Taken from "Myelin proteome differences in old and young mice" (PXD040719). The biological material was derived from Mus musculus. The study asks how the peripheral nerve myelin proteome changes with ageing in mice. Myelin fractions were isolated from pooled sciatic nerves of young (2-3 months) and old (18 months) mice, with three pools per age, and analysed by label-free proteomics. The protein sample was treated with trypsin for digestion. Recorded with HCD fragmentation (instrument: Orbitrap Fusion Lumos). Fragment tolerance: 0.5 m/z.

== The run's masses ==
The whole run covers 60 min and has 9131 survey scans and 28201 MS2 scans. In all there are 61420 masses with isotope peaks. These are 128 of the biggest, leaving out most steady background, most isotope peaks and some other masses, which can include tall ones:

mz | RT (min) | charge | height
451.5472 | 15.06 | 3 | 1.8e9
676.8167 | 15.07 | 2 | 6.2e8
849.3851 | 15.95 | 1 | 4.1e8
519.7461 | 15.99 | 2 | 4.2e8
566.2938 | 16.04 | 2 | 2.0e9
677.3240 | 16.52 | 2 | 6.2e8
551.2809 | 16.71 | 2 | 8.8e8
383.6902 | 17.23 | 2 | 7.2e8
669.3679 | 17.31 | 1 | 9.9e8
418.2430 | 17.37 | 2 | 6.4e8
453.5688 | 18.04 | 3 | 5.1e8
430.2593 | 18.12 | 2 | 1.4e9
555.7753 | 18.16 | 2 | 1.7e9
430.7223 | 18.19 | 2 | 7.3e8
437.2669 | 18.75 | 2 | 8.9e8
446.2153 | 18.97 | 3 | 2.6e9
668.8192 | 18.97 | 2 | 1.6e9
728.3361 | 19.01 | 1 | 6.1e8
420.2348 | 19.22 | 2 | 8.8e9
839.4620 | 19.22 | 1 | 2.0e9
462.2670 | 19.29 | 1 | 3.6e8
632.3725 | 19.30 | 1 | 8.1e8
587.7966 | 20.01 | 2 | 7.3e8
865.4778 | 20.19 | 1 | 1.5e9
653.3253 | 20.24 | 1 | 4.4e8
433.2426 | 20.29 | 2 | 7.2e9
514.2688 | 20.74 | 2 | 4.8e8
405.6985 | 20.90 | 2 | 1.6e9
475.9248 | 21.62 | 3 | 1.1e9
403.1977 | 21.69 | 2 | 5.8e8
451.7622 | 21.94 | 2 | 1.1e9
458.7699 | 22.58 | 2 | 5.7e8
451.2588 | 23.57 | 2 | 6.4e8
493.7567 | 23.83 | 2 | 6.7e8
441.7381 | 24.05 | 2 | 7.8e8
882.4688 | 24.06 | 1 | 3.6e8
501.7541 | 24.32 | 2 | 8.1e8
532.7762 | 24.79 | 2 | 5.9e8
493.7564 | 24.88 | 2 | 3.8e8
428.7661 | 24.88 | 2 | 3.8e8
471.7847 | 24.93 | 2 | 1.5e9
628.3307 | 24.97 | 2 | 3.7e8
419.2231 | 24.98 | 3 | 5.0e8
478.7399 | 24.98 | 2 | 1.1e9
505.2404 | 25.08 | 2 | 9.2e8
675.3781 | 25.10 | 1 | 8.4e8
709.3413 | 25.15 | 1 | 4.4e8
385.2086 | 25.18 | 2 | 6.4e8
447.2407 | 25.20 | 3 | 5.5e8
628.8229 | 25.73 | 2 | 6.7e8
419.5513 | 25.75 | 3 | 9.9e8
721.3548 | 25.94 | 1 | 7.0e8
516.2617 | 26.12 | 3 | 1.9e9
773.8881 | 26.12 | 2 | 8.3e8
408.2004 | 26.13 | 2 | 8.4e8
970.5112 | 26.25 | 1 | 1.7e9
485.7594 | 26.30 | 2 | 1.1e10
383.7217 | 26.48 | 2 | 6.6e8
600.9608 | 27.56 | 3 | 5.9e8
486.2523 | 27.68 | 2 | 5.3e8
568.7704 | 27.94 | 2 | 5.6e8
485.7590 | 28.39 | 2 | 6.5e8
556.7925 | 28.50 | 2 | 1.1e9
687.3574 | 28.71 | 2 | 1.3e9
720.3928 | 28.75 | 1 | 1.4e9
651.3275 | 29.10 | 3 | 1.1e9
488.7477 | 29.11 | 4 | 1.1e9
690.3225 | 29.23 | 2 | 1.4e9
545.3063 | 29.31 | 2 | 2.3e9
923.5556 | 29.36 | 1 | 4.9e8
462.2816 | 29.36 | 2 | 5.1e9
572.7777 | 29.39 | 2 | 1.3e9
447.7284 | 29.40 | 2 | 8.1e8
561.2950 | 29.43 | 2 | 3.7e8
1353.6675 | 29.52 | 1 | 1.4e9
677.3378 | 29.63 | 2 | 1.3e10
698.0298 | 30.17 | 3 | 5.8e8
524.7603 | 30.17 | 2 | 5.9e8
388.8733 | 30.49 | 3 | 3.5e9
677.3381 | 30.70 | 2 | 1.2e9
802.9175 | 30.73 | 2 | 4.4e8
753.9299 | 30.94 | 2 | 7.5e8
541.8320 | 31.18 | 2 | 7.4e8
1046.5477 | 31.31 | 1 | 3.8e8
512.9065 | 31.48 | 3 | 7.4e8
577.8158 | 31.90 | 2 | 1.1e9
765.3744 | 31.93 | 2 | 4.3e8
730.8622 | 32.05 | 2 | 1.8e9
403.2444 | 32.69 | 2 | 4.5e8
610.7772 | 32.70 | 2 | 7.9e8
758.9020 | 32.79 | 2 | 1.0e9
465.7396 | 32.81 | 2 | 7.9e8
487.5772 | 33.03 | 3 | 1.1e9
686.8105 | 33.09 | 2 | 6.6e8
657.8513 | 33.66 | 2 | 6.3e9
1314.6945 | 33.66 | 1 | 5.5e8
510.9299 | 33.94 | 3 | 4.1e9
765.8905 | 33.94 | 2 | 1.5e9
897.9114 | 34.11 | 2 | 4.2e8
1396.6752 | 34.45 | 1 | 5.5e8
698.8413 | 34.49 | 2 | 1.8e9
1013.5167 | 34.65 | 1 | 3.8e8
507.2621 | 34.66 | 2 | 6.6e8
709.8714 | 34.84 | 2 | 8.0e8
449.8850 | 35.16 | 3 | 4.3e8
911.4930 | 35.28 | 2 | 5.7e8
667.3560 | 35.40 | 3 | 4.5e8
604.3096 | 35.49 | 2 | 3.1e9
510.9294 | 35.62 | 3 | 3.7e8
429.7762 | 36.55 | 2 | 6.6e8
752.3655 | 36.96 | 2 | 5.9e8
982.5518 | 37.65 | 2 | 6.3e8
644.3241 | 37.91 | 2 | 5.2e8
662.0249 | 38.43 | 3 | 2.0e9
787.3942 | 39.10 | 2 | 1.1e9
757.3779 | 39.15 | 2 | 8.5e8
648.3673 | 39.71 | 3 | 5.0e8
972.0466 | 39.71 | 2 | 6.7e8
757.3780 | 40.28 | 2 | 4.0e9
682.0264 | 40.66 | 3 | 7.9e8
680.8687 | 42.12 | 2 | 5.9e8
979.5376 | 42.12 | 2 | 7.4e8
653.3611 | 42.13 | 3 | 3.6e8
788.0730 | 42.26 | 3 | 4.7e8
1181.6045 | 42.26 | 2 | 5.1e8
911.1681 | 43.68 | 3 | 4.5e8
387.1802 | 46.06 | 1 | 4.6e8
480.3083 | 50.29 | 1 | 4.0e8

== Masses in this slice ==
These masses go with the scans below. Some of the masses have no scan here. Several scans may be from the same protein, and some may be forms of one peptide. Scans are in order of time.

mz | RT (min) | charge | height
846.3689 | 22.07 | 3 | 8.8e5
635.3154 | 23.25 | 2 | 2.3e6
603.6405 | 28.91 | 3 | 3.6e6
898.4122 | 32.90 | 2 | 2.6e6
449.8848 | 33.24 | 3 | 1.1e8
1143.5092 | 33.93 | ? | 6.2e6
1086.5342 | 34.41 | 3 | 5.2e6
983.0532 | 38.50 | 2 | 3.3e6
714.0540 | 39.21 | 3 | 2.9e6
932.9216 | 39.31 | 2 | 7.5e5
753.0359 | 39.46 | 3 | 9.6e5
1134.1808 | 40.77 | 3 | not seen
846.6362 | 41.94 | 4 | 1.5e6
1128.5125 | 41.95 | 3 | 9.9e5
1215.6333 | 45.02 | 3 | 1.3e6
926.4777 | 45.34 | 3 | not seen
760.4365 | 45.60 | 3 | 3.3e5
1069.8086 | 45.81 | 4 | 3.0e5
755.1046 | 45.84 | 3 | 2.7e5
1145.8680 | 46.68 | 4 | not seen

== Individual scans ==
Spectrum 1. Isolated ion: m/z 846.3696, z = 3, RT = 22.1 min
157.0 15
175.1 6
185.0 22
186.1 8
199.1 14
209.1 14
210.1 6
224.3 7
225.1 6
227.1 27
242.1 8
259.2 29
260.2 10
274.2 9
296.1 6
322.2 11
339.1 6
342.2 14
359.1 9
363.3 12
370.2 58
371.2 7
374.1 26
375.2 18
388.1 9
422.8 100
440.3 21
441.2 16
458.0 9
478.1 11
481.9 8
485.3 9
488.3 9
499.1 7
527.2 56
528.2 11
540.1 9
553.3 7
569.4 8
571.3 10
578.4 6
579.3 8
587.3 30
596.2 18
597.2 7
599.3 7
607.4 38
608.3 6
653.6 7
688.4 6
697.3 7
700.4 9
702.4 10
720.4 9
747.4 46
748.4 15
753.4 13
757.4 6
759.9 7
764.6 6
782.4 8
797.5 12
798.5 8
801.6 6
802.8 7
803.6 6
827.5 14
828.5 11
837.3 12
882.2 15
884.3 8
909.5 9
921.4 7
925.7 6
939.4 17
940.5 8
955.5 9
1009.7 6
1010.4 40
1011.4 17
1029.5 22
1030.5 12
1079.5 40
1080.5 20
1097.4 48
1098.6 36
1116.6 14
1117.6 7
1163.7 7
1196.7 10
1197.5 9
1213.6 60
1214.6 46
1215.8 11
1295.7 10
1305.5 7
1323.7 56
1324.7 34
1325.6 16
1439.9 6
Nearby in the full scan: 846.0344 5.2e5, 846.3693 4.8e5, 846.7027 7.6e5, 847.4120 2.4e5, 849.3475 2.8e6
Fragment matches: {"y3": 363.3, "y5": 579.3, "y7": 747.4, "y8^2": 422.8, "y10": 1029.5, "y11": 1116.6, "y12": 1213.6, "y12^2": 607.4, "y14^2": 720.4, "y2-NH3": 259.2, "y8-NH3": 827.5, "y9-NH3": 955.5, "b13-H2O^2": 702.4, "y7 M+1": 748.4, "y12 M+1": 1214.6}
Call: (carb)-MEHSPEEGASPEPSGQPPATDSTR (0.30)
Source protein: Extended synaptotagmin-1 (Esyt1, Q3U7R1), if the peptide is right

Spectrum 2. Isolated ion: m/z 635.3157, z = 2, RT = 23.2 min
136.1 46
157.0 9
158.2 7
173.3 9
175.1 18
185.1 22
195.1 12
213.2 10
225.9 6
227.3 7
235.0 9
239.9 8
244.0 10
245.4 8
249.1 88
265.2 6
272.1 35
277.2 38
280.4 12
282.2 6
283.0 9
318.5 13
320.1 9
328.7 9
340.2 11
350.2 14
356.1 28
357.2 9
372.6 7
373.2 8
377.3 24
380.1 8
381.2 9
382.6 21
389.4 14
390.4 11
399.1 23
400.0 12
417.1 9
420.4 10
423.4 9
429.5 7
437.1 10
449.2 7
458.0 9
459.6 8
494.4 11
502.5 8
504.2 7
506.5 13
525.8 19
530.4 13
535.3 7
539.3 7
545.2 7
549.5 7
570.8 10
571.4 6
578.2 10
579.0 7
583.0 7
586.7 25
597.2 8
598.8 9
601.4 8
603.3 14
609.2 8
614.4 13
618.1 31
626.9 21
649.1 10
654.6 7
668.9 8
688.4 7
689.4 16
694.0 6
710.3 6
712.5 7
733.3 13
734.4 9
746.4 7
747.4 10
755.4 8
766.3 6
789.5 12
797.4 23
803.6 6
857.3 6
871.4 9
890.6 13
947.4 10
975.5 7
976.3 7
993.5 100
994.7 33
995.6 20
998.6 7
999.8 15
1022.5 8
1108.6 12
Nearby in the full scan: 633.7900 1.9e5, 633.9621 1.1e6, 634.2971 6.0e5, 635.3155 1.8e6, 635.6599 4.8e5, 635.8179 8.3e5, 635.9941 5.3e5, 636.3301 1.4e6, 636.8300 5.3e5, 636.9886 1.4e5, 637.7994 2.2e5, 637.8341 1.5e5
Fragment matches: {"y1": 175.1, "y3": 417.1, "y4": 530.4, "y5": 601.4, "y6": 688.4, "y7": 789.5, "y8": 890.6, "y9": 993.5, "b2": 277.2, "b3": 380.1, "y2-NH3": 272.1, "y3-H2O": 399.1, "y9-H2O": 975.5, "a2": 249.1, "y9 M+1": 994.7}
Call: YICTTSAIQNR (0.99)
Source protein: ATP-citrate synthase (Acly, Q91V92)

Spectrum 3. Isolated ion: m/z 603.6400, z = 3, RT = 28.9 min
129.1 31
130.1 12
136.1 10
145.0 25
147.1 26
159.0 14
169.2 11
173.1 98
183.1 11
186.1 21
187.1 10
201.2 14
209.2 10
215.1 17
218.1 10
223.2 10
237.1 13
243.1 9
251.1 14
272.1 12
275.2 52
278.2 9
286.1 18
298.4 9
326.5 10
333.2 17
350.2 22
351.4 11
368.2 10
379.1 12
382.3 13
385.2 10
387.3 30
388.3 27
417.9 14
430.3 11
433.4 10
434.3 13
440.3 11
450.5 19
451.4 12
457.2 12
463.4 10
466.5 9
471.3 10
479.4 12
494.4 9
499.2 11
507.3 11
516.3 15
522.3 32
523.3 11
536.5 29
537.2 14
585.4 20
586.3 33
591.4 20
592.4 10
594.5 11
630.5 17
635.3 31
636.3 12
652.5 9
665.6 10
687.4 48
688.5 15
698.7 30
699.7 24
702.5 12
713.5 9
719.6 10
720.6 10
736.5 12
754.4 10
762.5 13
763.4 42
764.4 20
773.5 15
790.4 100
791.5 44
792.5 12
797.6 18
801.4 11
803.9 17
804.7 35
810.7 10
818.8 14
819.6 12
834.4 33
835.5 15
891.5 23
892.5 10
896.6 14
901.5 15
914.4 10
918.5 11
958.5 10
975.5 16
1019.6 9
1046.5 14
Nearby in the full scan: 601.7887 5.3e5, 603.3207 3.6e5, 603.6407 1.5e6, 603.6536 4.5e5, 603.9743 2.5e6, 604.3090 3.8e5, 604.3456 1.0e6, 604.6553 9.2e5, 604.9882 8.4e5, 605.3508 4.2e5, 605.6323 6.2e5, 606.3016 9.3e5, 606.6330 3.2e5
Fragment matches: {"y1": 147.1, "y2": 218.1, "y3": 275.2, "y4": 388.3, "y5": 516.3, "y6": 630.5, "y7": 687.4, "y8": 790.4, "y9": 918.5, "y10": 975.5, "y11": 1046.5, "y15^2": 762.5, "b1": 173.1, "b2": 286.1, "b3": 385.2, "b4": 522.3, "b5": 635.3, "b6": 763.4, "b6^2": 382.3, "b7": 834.4, "b7^2": 417.9, "b8": 891.5, "b9": 1019.6, "y1-H2O": 129.1, "a1": 145.0, "b4 M+1": 523.3, "b5 M+1": 636.3, "y7 M+1": 688.5, "b6 M+1": 764.4, "y8 M+1": 791.5, "b7 M+1": 835.5, "b8 M+1": 892.5}
Call: (carb)-EIVHIQAGQCGNQIGAK (0.45); else (carb)-EIVHLQAGQCGNQIGAK (0.45)
Leucine and isoleucine cannot be told apart here.
Source protein: Tubulin beta-3 chain (Tubb3, Q9ERD7) (or a close relative)

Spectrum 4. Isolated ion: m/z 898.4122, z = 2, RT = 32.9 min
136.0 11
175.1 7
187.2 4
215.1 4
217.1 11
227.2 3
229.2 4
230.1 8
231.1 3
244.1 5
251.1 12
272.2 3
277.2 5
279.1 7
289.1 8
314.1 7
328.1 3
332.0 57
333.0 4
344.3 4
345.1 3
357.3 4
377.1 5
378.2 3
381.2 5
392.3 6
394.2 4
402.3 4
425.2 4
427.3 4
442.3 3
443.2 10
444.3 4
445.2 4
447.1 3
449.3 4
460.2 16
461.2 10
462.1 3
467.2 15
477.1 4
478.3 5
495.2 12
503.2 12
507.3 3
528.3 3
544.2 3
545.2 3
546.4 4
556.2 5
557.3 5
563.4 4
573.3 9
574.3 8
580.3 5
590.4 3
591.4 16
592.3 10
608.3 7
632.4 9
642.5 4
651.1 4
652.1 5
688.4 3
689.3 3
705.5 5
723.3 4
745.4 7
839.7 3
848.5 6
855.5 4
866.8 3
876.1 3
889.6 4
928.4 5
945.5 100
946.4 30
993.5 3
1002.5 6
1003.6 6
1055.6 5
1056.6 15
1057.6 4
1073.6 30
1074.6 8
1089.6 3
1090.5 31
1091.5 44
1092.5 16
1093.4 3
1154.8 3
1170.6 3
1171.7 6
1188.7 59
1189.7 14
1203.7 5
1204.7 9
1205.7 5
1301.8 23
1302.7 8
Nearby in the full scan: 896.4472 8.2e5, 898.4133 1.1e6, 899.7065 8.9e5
Fragment matches: {"y1": 175.1, "y2": 289.1, "y3": 402.3, "y4": 503.2, "y5": 632.4, "y6": 745.4, "y7": 848.5, "y8": 945.5, "y9": 1073.6, "y10": 1188.7, "y11": 1301.8, "b2": 217.1, "b3": 332.0, "b4": 495.2, "b5": 608.3, "b6": 723.3, "y2-NH3": 272.2, "y9-H2O": 1055.6, "y10-H2O": 1170.6, "b3-H2O": 314.1, "b4-H2O": 477.1, "b5-H2O": 590.4, "a4": 467.2, "a5": 580.3, "imm(Y)": 136.0, "y8 M+1": 946.4, "y9 M+1": 1074.6, "y10 M+1": 1189.7, "y11 M+1": 1302.7}
Call: TDDYLDQPCLETINR (0.99)
Source protein: Rab GDP dissociation inhibitor alpha (Gdi1, P50396)

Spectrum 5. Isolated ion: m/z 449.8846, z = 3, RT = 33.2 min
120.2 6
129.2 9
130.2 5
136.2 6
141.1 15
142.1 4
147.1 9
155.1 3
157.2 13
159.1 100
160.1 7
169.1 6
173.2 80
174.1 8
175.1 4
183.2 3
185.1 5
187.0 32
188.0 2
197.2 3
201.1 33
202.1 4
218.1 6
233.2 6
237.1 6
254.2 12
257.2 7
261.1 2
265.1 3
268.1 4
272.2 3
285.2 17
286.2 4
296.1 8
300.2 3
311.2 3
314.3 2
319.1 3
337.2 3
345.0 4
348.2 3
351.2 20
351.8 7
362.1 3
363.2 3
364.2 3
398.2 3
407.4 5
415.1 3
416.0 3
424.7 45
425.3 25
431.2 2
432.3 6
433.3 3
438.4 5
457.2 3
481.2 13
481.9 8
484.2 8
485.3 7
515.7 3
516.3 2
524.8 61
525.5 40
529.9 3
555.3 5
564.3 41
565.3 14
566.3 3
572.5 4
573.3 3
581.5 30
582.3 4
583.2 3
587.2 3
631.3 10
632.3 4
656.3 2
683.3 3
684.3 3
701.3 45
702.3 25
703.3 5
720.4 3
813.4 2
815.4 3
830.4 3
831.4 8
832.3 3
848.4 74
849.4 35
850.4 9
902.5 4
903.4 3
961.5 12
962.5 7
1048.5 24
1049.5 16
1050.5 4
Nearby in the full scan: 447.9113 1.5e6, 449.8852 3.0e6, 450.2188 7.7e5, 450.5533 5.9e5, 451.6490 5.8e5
Fragment matches: {"y1": 147.1, "y2": 218.1, "y9^2": 481.2, "b4^2": 159.1, "b9": 813.4, "y1-H2O": 129.2, "y2-NH3": 201.1}
Call: GGSDAPLKSDDSAK (0.35)
Source protein: Probable gluconokinase (Idnk, Q8R0J8), if the peptide is right

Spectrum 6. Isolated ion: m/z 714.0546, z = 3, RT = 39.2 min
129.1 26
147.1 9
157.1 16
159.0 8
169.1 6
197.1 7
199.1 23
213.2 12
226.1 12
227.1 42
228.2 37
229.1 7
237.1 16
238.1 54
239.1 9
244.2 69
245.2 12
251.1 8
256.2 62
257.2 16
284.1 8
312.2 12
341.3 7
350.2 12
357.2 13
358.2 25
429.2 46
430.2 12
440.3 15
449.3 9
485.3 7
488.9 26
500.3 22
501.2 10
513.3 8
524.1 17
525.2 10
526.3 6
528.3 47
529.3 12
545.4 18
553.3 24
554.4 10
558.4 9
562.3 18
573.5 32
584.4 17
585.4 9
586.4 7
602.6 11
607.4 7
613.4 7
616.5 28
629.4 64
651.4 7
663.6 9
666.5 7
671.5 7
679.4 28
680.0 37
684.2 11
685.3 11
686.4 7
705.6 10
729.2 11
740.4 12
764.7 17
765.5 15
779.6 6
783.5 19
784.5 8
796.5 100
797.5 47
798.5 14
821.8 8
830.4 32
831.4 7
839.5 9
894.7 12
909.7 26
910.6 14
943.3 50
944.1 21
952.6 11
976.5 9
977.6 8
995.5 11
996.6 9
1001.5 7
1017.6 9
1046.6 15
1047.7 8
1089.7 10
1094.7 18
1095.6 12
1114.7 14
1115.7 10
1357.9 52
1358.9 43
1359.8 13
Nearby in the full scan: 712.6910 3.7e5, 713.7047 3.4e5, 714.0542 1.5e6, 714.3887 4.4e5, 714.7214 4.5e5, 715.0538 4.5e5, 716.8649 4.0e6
Fragment matches: {"y1": 147.1, "y10^2": 573.5, "y12^2": 680.0, "b6": 684.2, "y1-H2O": 129.1, "y3-H2O": 341.3, "y7-H2O": 779.6, "y11-H2O^2": 613.4, "b2-NH3": 226.1, "b5-H2O": 553.3, "b6-H2O": 666.5, "b5-H2O M+1": 554.4}
Call: QNGRDLPDPYVSVLLLPDK as its M+1 isotope (0.85); else QN(deam)GRDLPDPYVSVLLLPDK (0.05)
Deamidation and a 13C precursor both add about 1 Da.
Source protein: Extended synaptotagmin-1 (Esyt1, Q3U7R1)

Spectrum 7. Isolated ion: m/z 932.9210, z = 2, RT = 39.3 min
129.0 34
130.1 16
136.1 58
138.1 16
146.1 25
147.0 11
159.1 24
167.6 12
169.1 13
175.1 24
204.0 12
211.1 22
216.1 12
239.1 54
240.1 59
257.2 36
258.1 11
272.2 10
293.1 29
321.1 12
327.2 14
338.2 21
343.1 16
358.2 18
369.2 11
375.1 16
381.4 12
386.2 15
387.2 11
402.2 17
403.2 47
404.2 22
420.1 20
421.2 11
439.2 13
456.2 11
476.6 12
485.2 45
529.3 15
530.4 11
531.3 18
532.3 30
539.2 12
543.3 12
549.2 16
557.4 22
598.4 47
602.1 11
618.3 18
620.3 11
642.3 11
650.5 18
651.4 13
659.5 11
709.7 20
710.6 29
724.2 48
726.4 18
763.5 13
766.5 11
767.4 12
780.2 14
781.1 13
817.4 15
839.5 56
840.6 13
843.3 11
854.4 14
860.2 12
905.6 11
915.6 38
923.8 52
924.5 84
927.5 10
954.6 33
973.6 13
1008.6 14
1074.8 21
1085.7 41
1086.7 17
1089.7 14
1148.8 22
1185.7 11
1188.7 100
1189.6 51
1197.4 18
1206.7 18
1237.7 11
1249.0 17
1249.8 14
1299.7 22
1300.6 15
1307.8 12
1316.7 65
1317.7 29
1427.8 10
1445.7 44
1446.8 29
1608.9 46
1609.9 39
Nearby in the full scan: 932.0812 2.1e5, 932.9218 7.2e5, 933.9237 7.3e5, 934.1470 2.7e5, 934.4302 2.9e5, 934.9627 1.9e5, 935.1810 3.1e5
Fragment matches: {"y1": 175.1, "y2": 338.2, "y3": 485.2, "y4": 598.4, "y5": 726.4, "y6": 839.5, "y7": 954.6, "y8": 1085.7, "y9": 1188.7, "y10": 1316.7, "y11": 1445.7, "y12": 1608.9, "b2": 257.2, "b4": 549.2, "b6": 780.2, "y10-NH3": 1299.7, "y11-H2O": 1427.8, "b2-NH3": 240.1, "b3-H2O": 402.2, "b3-NH3": 403.2, "b4-H2O": 531.3, "b4-NH3": 532.3, "p-H2O^2": 923.8, "imm(Y)": 136.1, "y6 M+1": 840.6, "y8 M+1": 1086.7, "y9 M+1": 1189.6, "y10-NH3 M+1": 1300.6, "y10 M+1": 1317.7, "y11 M+1": 1446.8, "y12 M+1": 1609.9}
Call: QQYEQCMDLQLFYR (0.99)
Source protein: Spectrin alpha chain, non-erythrocytic 1 (Sptan1, P16546)

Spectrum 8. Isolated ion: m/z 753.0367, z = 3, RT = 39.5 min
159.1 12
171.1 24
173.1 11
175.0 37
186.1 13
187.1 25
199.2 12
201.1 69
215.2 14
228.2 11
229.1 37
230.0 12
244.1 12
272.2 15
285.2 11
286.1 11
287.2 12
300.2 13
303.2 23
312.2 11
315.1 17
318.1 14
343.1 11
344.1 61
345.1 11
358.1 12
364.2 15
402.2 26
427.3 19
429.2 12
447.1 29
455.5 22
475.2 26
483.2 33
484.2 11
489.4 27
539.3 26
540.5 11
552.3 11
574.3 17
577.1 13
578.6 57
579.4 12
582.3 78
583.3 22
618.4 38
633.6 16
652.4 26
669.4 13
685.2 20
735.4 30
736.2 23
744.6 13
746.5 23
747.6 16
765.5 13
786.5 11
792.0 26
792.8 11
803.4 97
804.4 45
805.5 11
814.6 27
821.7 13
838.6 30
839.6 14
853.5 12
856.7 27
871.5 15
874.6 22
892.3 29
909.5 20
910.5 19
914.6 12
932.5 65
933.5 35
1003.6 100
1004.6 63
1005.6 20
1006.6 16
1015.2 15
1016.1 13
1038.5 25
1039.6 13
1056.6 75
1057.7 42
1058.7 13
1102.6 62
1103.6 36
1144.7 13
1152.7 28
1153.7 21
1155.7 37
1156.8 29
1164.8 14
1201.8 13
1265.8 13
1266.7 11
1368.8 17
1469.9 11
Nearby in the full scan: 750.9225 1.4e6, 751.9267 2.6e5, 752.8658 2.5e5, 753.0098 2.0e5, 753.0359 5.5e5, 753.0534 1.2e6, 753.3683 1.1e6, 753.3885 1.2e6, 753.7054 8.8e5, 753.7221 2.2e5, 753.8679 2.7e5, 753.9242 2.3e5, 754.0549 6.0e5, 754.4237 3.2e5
Fragment matches: {"y1": 175.0, "y3": 402.2, "y4": 539.3, "y5": 652.4, "y7": 838.6, "y8": 909.5, "y8^2": 455.5, "y9": 1038.5, "y10": 1152.7, "y10^2": 577.1, "y11": 1265.8, "y11^2": 633.6, "y12": 1368.8, "y12^2": 685.2, "y13": 1469.9, "y13^2": 735.4, "y14^2": 792.0, "y15^2": 856.7, "y18^2": 1015.2, "b2": 229.1, "b3": 344.1, "b4": 475.2, "b15^2": 803.4, "a2": 201.1, "y4 M+1": 540.5, "y7 M+1": 839.6, "y9 M+1": 1039.6, "y10 M+1": 1153.7, "y11 M+1": 1266.7}
Call: VEDMAELTCLNEASVLHNLR (0.99)
Source protein: Myosin-11 (Myh11, O08638)

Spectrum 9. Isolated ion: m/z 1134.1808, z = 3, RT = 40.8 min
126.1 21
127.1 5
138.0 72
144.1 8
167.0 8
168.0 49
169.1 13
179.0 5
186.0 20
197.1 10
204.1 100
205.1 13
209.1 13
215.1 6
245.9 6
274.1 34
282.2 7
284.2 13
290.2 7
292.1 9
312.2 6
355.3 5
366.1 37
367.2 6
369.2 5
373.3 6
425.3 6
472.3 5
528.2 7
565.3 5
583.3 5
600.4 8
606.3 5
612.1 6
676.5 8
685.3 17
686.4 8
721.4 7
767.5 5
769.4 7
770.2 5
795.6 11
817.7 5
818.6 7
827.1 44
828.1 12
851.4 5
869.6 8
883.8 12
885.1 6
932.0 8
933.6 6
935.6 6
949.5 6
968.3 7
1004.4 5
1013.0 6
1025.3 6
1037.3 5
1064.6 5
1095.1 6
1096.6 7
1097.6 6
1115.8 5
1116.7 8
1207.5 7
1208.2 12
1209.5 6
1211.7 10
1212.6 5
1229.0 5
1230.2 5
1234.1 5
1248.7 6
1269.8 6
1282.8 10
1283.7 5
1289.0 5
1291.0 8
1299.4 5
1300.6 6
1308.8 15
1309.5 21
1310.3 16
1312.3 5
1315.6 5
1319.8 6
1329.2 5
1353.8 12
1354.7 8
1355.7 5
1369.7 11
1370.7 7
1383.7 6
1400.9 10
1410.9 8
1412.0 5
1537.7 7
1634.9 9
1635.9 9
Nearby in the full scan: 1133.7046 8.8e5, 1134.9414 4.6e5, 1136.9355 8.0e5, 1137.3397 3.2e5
Fragment matches: {"y6": 721.4, "y8": 949.5, "y9": 1096.6, "y10": 1211.7, "y11": 1282.8, "y12": 1353.8, "y15": 1634.9, "b2": 209.1, "b3": 312.2, "b4": 425.3, "b8": 869.6, "b11^2": 612.1, "b12": 1369.7, "b12^2": 685.3, "b15^2": 827.1, "b16^2": 883.8, "b21^2": 1095.1, "a3": 284.2, "y9 M+1": 1097.6, "y10 M+1": 1212.6, "y11 M+1": 1283.7, "y12 M+1": 1354.7, "b12 M+1": 1370.7, "y15 M+1": 1635.9}
Call: AHCLSEVEHDTM(ox)PADLPAIAADFVEDQEVCK as its M+1 isotope (0.98)
Source protein: Albumin (Alb, P07724)

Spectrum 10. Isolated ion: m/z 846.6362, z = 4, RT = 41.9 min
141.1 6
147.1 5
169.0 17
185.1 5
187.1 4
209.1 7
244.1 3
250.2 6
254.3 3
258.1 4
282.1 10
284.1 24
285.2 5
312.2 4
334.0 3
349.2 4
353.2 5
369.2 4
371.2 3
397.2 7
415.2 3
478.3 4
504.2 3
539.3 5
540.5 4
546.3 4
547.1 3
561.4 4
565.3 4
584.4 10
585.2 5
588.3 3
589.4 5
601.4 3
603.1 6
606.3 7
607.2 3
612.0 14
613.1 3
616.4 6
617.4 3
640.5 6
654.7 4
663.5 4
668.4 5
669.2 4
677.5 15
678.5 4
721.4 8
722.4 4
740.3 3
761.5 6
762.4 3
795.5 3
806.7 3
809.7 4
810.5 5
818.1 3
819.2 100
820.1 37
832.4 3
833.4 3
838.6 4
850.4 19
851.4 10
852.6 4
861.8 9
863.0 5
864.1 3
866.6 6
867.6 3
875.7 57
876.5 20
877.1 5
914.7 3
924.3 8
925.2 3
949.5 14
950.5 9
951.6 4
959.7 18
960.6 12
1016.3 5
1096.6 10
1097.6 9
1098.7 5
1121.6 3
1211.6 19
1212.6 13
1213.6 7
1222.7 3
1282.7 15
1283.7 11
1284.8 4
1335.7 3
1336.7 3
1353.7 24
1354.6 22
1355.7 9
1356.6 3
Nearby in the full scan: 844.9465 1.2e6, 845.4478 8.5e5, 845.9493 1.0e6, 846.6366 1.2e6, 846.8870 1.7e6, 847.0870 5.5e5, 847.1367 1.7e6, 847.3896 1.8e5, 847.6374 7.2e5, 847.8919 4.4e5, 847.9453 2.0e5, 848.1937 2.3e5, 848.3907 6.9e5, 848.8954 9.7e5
Fragment matches: {"y2": 250.2, "y3": 349.2, "y4": 478.3, "y6": 721.4, "y7": 850.4, "y8": 949.5, "y9": 1096.6, "y10": 1211.6, "y11": 1282.7, "y12": 1353.7, "y15^2": 818.1, "b3": 312.2, "b7": 740.3, "b10": 1121.6, "b11": 1222.7, "b11^2": 612.0, "b15^2": 819.2, "b16^2": 875.7, "b17^2": 924.3, "b18^2": 959.7, "y5-NH3": 589.4, "y7-H2O": 832.4, "a3": 284.1, "b12^2 or y12^2": 677.5, "y8 M+1": 950.5, "y10 M+1": 1212.6, "y11 M+1": 1283.7, "y12 M+1": 1354.6}
Call: AHCLSEVEHDTMPADLPAIAADFVEDQEVCK (0.99)
Source protein: Albumin (Alb, P07724)

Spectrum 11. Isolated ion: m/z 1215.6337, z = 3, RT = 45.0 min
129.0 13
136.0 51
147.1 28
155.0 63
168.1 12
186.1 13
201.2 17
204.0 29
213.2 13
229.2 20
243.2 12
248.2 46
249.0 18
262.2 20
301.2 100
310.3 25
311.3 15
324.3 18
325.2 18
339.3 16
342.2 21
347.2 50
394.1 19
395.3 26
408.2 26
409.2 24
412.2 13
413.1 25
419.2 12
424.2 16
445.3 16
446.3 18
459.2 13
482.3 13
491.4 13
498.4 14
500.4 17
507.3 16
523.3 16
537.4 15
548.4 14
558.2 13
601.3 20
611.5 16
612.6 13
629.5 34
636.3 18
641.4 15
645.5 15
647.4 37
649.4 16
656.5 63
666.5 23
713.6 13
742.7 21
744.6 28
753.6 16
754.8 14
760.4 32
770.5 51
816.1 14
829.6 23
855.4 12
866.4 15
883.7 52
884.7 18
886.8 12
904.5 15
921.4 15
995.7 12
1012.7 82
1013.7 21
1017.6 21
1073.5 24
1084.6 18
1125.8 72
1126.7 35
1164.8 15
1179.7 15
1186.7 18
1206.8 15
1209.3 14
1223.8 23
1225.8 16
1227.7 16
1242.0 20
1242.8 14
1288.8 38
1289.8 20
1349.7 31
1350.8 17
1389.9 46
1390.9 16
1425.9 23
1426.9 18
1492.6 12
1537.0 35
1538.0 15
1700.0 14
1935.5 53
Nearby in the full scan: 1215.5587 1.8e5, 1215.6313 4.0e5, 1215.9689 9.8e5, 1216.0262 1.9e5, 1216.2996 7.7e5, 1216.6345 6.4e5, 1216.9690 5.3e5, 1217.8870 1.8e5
Fragment matches: {"y1": 147.1, "y2": 248.2, "y3": 347.2, "y4": 446.3, "y6": 656.5, "y7": 770.5, "y8": 883.7, "y9": 1012.7, "y10": 1125.8, "y11": 1288.8, "y12": 1389.9, "y13": 1537.0, "y14": 1700.0, "b2": 229.2, "b3": 342.2, "b4": 413.1, "b5": 500.4, "b6": 647.4, "b7": 760.4, "b9": 904.5, "b10": 1017.6, "b11": 1164.8, "b13": 1425.9, "b4-H2O": 395.3, "b5-H2O": 482.3, "b8-H2O": 829.6, "a2": 201.2, "b3-H2O or b6^2": 324.3, "imm(Y)": 136.0, "y8 M+1": 884.7, "y9 M+1": 1013.7, "y10 M+1": 1126.7, "y11 M+1": 1289.8, "y12 M+1": 1390.9, "b13 M+1": 1426.9, "y13 M+1": 1538.0}
Call: EVLASFISGLFNFYEDLYFTYLEINPLVVTK (0.99)
Source protein: ATP-citrate synthase (Acly, Q91V92)

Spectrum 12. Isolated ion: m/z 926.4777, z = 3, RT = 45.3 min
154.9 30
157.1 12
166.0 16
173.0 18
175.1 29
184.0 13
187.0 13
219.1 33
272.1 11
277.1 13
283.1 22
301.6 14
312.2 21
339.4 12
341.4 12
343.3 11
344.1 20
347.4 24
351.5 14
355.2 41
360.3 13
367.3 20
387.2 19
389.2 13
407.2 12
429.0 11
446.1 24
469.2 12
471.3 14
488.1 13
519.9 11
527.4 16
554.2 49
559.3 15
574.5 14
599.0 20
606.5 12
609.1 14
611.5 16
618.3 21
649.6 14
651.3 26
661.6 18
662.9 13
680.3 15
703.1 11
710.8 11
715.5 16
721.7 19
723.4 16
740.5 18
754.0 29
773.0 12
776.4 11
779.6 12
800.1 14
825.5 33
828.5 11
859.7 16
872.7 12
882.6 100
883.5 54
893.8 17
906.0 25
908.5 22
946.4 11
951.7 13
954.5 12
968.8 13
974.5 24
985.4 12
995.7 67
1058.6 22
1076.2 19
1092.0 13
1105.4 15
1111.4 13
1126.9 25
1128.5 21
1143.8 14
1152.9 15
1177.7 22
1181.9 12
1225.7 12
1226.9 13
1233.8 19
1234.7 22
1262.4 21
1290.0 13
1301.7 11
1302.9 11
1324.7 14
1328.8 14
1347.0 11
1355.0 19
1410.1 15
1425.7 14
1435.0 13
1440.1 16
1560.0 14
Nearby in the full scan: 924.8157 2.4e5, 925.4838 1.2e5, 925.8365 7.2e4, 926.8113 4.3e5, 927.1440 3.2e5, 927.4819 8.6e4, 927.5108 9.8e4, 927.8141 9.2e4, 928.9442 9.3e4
Fragment matches: {"y1": 175.1, "y4": 554.2, "y7": 825.5, "y8": 882.6, "y9": 995.7, "y11": 1225.7, "y12": 1328.8, "y13^2": 721.7, "y14^2": 773.0, "b3": 360.3, "b6": 661.6, "b11": 1233.8, "a2": 219.1, "y8 M+1": 883.5}
Call: FVLTSIIQLMSCLCVMIGASIYTDR (0.99)
Source protein: Epithelial membrane protein 2 (Emp2, O88662)

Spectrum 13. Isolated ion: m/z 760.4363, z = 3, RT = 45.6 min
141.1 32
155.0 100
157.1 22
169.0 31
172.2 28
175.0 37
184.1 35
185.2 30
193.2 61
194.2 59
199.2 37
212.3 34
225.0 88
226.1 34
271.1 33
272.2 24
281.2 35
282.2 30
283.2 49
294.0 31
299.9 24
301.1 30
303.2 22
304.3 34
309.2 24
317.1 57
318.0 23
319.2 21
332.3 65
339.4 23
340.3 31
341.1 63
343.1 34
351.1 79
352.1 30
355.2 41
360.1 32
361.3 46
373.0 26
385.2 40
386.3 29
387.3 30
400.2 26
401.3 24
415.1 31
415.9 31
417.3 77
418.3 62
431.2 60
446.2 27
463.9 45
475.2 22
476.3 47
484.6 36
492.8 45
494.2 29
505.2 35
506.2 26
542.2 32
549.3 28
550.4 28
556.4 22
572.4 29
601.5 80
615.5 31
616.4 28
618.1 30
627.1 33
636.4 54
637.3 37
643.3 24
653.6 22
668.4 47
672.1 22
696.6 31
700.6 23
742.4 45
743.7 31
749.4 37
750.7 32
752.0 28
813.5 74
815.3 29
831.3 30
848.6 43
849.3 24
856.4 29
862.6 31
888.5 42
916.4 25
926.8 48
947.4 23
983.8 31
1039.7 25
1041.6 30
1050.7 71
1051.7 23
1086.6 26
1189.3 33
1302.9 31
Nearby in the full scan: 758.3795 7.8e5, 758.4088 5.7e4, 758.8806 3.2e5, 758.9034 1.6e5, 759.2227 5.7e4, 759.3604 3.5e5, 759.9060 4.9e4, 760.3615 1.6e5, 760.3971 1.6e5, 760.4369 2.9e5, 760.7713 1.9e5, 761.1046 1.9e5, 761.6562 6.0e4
Fragment matches: {"y2": 294.0, "y3": 351.1, "y5": 549.3, "y6": 636.4, "y7": 749.4, "y8": 848.6, "y10": 1050.7, "b3": 332.3, "b4": 431.2, "b6": 601.5, "b7": 700.6, "b8": 813.5, "b9": 926.8, "b10": 983.8, "b12^2": 615.5, "a2": 157.1, "a3": 304.3, "y10 M+1": 1051.7}
Call: ALM(ox)VVAVLLGFVAMVLSVVGM(ox)K (0.99)
Source protein: Claudin-19 (Cldn19, Q9ET38)

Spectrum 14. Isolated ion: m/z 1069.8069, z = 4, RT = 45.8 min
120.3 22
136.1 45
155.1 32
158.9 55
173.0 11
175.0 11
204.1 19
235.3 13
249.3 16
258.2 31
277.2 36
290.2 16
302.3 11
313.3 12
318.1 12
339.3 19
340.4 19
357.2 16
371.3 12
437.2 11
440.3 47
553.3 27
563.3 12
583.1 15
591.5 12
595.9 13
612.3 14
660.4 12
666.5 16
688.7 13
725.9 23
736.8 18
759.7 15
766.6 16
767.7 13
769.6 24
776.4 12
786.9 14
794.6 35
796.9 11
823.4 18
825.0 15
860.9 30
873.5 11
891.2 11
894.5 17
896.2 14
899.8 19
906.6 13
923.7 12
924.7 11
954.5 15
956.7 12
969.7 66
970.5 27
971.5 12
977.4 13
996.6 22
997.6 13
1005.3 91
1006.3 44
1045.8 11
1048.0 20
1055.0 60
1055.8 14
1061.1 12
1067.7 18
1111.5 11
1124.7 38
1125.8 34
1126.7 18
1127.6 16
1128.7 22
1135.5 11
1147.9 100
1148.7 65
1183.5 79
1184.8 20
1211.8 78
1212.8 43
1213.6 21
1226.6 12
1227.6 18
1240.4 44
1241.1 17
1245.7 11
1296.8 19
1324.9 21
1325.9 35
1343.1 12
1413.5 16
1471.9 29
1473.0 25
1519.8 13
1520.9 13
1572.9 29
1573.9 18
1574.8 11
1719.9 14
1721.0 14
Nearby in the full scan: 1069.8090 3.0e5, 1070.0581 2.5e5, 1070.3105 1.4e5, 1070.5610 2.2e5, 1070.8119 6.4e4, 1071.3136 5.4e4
Fragment matches: {"y5": 660.4, "y6": 823.4, "y7": 954.5, "y8": 1067.7, "y9": 1124.7, "y10": 1211.8, "y11": 1324.9, "y12": 1471.9, "y13": 1572.9, "y14": 1719.9, "y15^2": 896.2, "y16^2": 969.7, "y17^2": 1005.3, "y18^2": 1055.0, "y19^2": 1147.9, "y20^2": 1183.5, "y24^2": 1413.5, "b2": 277.2, "b3": 440.3, "b4": 553.3, "b5": 666.5, "b6": 794.6, "b6-H2O": 776.4, "b13-H2O": 1519.8, "a2": 249.3, "imm(Y)": 136.1, "imm(W)": 158.9, "y9 M+1": 1125.8, "y10 M+1": 1212.8, "y12 M+1": 1473.0, "b13-H2O M+1": 1520.9, "y13 M+1": 1573.9, "y14 M+1": 1721.0}
Call: LYYLLQEGSYGYSFILAWVAFAFTFISGLMYMILRK as its M+1 isotope (0.98)
Source protein: Epithelial membrane protein 2 (Emp2, O88662)

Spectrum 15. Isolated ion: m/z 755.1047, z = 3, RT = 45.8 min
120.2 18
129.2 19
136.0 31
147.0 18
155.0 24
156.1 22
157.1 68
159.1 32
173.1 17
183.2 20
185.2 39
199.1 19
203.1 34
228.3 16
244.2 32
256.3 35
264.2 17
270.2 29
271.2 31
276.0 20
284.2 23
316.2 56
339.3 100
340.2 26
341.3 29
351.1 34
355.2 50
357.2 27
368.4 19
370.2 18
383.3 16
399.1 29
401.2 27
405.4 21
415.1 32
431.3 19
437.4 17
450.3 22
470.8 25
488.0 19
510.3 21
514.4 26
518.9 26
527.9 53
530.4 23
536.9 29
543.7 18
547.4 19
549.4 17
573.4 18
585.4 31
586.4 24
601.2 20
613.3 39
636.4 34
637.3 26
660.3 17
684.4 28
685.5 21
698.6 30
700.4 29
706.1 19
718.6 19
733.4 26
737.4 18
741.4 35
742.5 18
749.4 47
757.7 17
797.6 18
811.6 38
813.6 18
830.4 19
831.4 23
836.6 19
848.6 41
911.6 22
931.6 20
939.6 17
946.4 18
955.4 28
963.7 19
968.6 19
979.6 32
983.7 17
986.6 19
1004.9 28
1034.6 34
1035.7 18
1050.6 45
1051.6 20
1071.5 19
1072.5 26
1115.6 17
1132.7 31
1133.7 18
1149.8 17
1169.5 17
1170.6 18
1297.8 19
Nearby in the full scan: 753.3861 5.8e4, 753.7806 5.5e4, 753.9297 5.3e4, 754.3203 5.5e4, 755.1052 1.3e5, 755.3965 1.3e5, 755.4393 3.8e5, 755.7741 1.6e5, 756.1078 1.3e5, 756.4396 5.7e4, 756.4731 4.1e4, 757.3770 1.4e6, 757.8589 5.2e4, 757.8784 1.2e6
Relative to scan 13, the neutral mass is about 15.99 Da lighter. Recurring here: that scan's y3, y5, y6, y7, y8 and y10. Shifted by that mass: scan 13's b3 to 316.2, b4 to 415.1, b6 to 585.4, b7 to 684.4, b8 to 797.6.
Fragment matches: {"y1": 147.0, "y3": 351.1, "y4": 450.3, "y5": 549.4, "y6": 636.4, "y7": 749.4, "y8": 848.6, "y9": 979.6, "y10": 1050.6, "y11": 1149.8, "b2": 185.2, "b3": 316.2, "b4": 415.1, "b5": 514.4, "b6": 585.4, "b7": 684.4, "b8": 797.6, "y1-H2O": 129.2, "a2": 157.1, "a10": 939.6, "imm(F)": 120.2, "y10 M+1": 1051.6}
Call: ALMVVAVLLGFVAMVLSVVGM(ox)K (0.99)
Source protein: Claudin-19 (Cldn19, Q9ET38)

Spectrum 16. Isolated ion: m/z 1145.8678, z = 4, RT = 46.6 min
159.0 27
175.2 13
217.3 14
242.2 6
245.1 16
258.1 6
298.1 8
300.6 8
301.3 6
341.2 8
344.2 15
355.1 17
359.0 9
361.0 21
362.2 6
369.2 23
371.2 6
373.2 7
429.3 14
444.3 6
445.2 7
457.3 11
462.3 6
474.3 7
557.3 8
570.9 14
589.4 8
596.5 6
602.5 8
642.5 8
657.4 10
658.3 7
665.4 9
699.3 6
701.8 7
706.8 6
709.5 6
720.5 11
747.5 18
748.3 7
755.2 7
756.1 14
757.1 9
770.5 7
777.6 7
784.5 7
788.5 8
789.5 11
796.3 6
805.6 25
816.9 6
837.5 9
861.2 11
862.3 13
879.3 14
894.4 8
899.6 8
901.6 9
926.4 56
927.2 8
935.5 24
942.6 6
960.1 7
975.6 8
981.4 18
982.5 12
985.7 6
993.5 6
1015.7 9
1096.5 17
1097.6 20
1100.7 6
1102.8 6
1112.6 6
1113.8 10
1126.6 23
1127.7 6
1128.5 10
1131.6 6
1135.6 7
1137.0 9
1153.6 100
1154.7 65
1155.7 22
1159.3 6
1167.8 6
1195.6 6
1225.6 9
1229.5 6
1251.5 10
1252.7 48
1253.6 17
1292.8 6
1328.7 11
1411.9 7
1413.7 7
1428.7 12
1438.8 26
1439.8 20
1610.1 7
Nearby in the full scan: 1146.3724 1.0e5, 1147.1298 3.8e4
Fragment matches: {"y1": 175.2, "y2": 361.0, "y3": 474.3, "y4": 589.4, "y6": 747.5, "y7": 894.4, "y8": 981.4, "y9": 1096.5, "y10": 1153.6, "y11": 1252.7, "y12": 1438.8, "b2": 245.1, "b3": 344.2, "b4": 457.3, "b7": 788.5, "b8": 901.6, "b10": 1113.8, "b13^2": 756.1, "b14": 1610.1, "b14^2": 805.6, "b16^2": 899.6, "b17^2": 935.5, "b24^2": 1328.7, "y5-H2O": 642.5, "y10-H2O": 1135.6, "b7-H2O": 770.5, "b17-H2O^2": 926.4, "a4": 429.3, "imm(W)": 159.0, "y2 M+1": 362.2, "y6 M+1": 748.3, "y8 M+1": 982.5, "y10 M+1": 1154.7, "y11 M+1": 1253.6, "y12 M+1": 1439.8}
Call: MLVILAFIIVFHIVSTALLFISTIDNAWWVGDSFSADLWR (0.99)
Source protein: Epithelial membrane protein 2 (Emp2, O88662)

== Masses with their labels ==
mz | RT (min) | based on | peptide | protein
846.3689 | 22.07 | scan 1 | (carb)-MEHSPEEGASPEPSGQPPATDSTR (only a guess) | Esyt1, if the peptide is right
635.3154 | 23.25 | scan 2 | YICTTSAIQNR | Acly
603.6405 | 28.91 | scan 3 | (carb)-EIVHIQAGQCGNQIGAK (I or L uncertain) | Tubb3 (or a close relative)
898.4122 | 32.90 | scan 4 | TDDYLDQPCLETINR | Gdi1
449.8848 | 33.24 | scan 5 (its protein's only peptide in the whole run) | GGSDAPLKSDDSAK (only a guess) | Idnk, if the peptide is right (rests on one peptide)
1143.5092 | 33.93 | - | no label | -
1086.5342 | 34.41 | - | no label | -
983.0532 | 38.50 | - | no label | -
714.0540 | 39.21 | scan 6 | QNGRDLPDPYVSVLLLPDK as its M+1 isotope | Esyt1
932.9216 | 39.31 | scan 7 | QQYEQCMDLQLFYR | Sptan1
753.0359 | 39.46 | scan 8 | VEDMAELTCLNEASVLHNLR | Myh11
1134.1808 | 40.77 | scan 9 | AHCLSEVEHDTM(ox)PADLPAIAADFVEDQEVCK as its M+1 isotope | Alb
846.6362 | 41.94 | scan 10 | AHCLSEVEHDTMPADLPAIAADFVEDQEVCK | Alb
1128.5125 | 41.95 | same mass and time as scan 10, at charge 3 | AHCLSEVEHDTMPADLPAIAADFVEDQEVCK | Alb
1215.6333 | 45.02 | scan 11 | EVLASFISGLFNFYEDLYFTYLEINPLVVTK | Acly
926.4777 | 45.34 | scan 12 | FVLTSIIQLMSCLCVMIGASIYTDR | Emp2
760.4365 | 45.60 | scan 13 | ALM(ox)VVAVLLGFVAMVLSVVGM(ox)K | Cldn19
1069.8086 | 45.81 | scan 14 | LYYLLQEGSYGYSFILAWVAFAFTFISGLMYMILRK as its M+1 isotope | Emp2
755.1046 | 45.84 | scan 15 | ALMVVAVLLGFVAMVLSVVGM(ox)K | Cldn19
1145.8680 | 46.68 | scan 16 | MLVILAFIIVFHIVSTALLFISTIDNAWWVGDSFSADLWR | Emp2

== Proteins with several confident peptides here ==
- Scans 2 and 11: 2 peptides of ATP-citrate synthase (Acly, Q91V92). These scans cover residues 18-28 and 179-209 of its 1091 residues.
- Scans 12, 14 and 16: 3 peptides of Epithelial membrane protein 2 (Emp2, O88662). These scans cover residues 1-40, 100-124 and 135-170 of its 172 residues.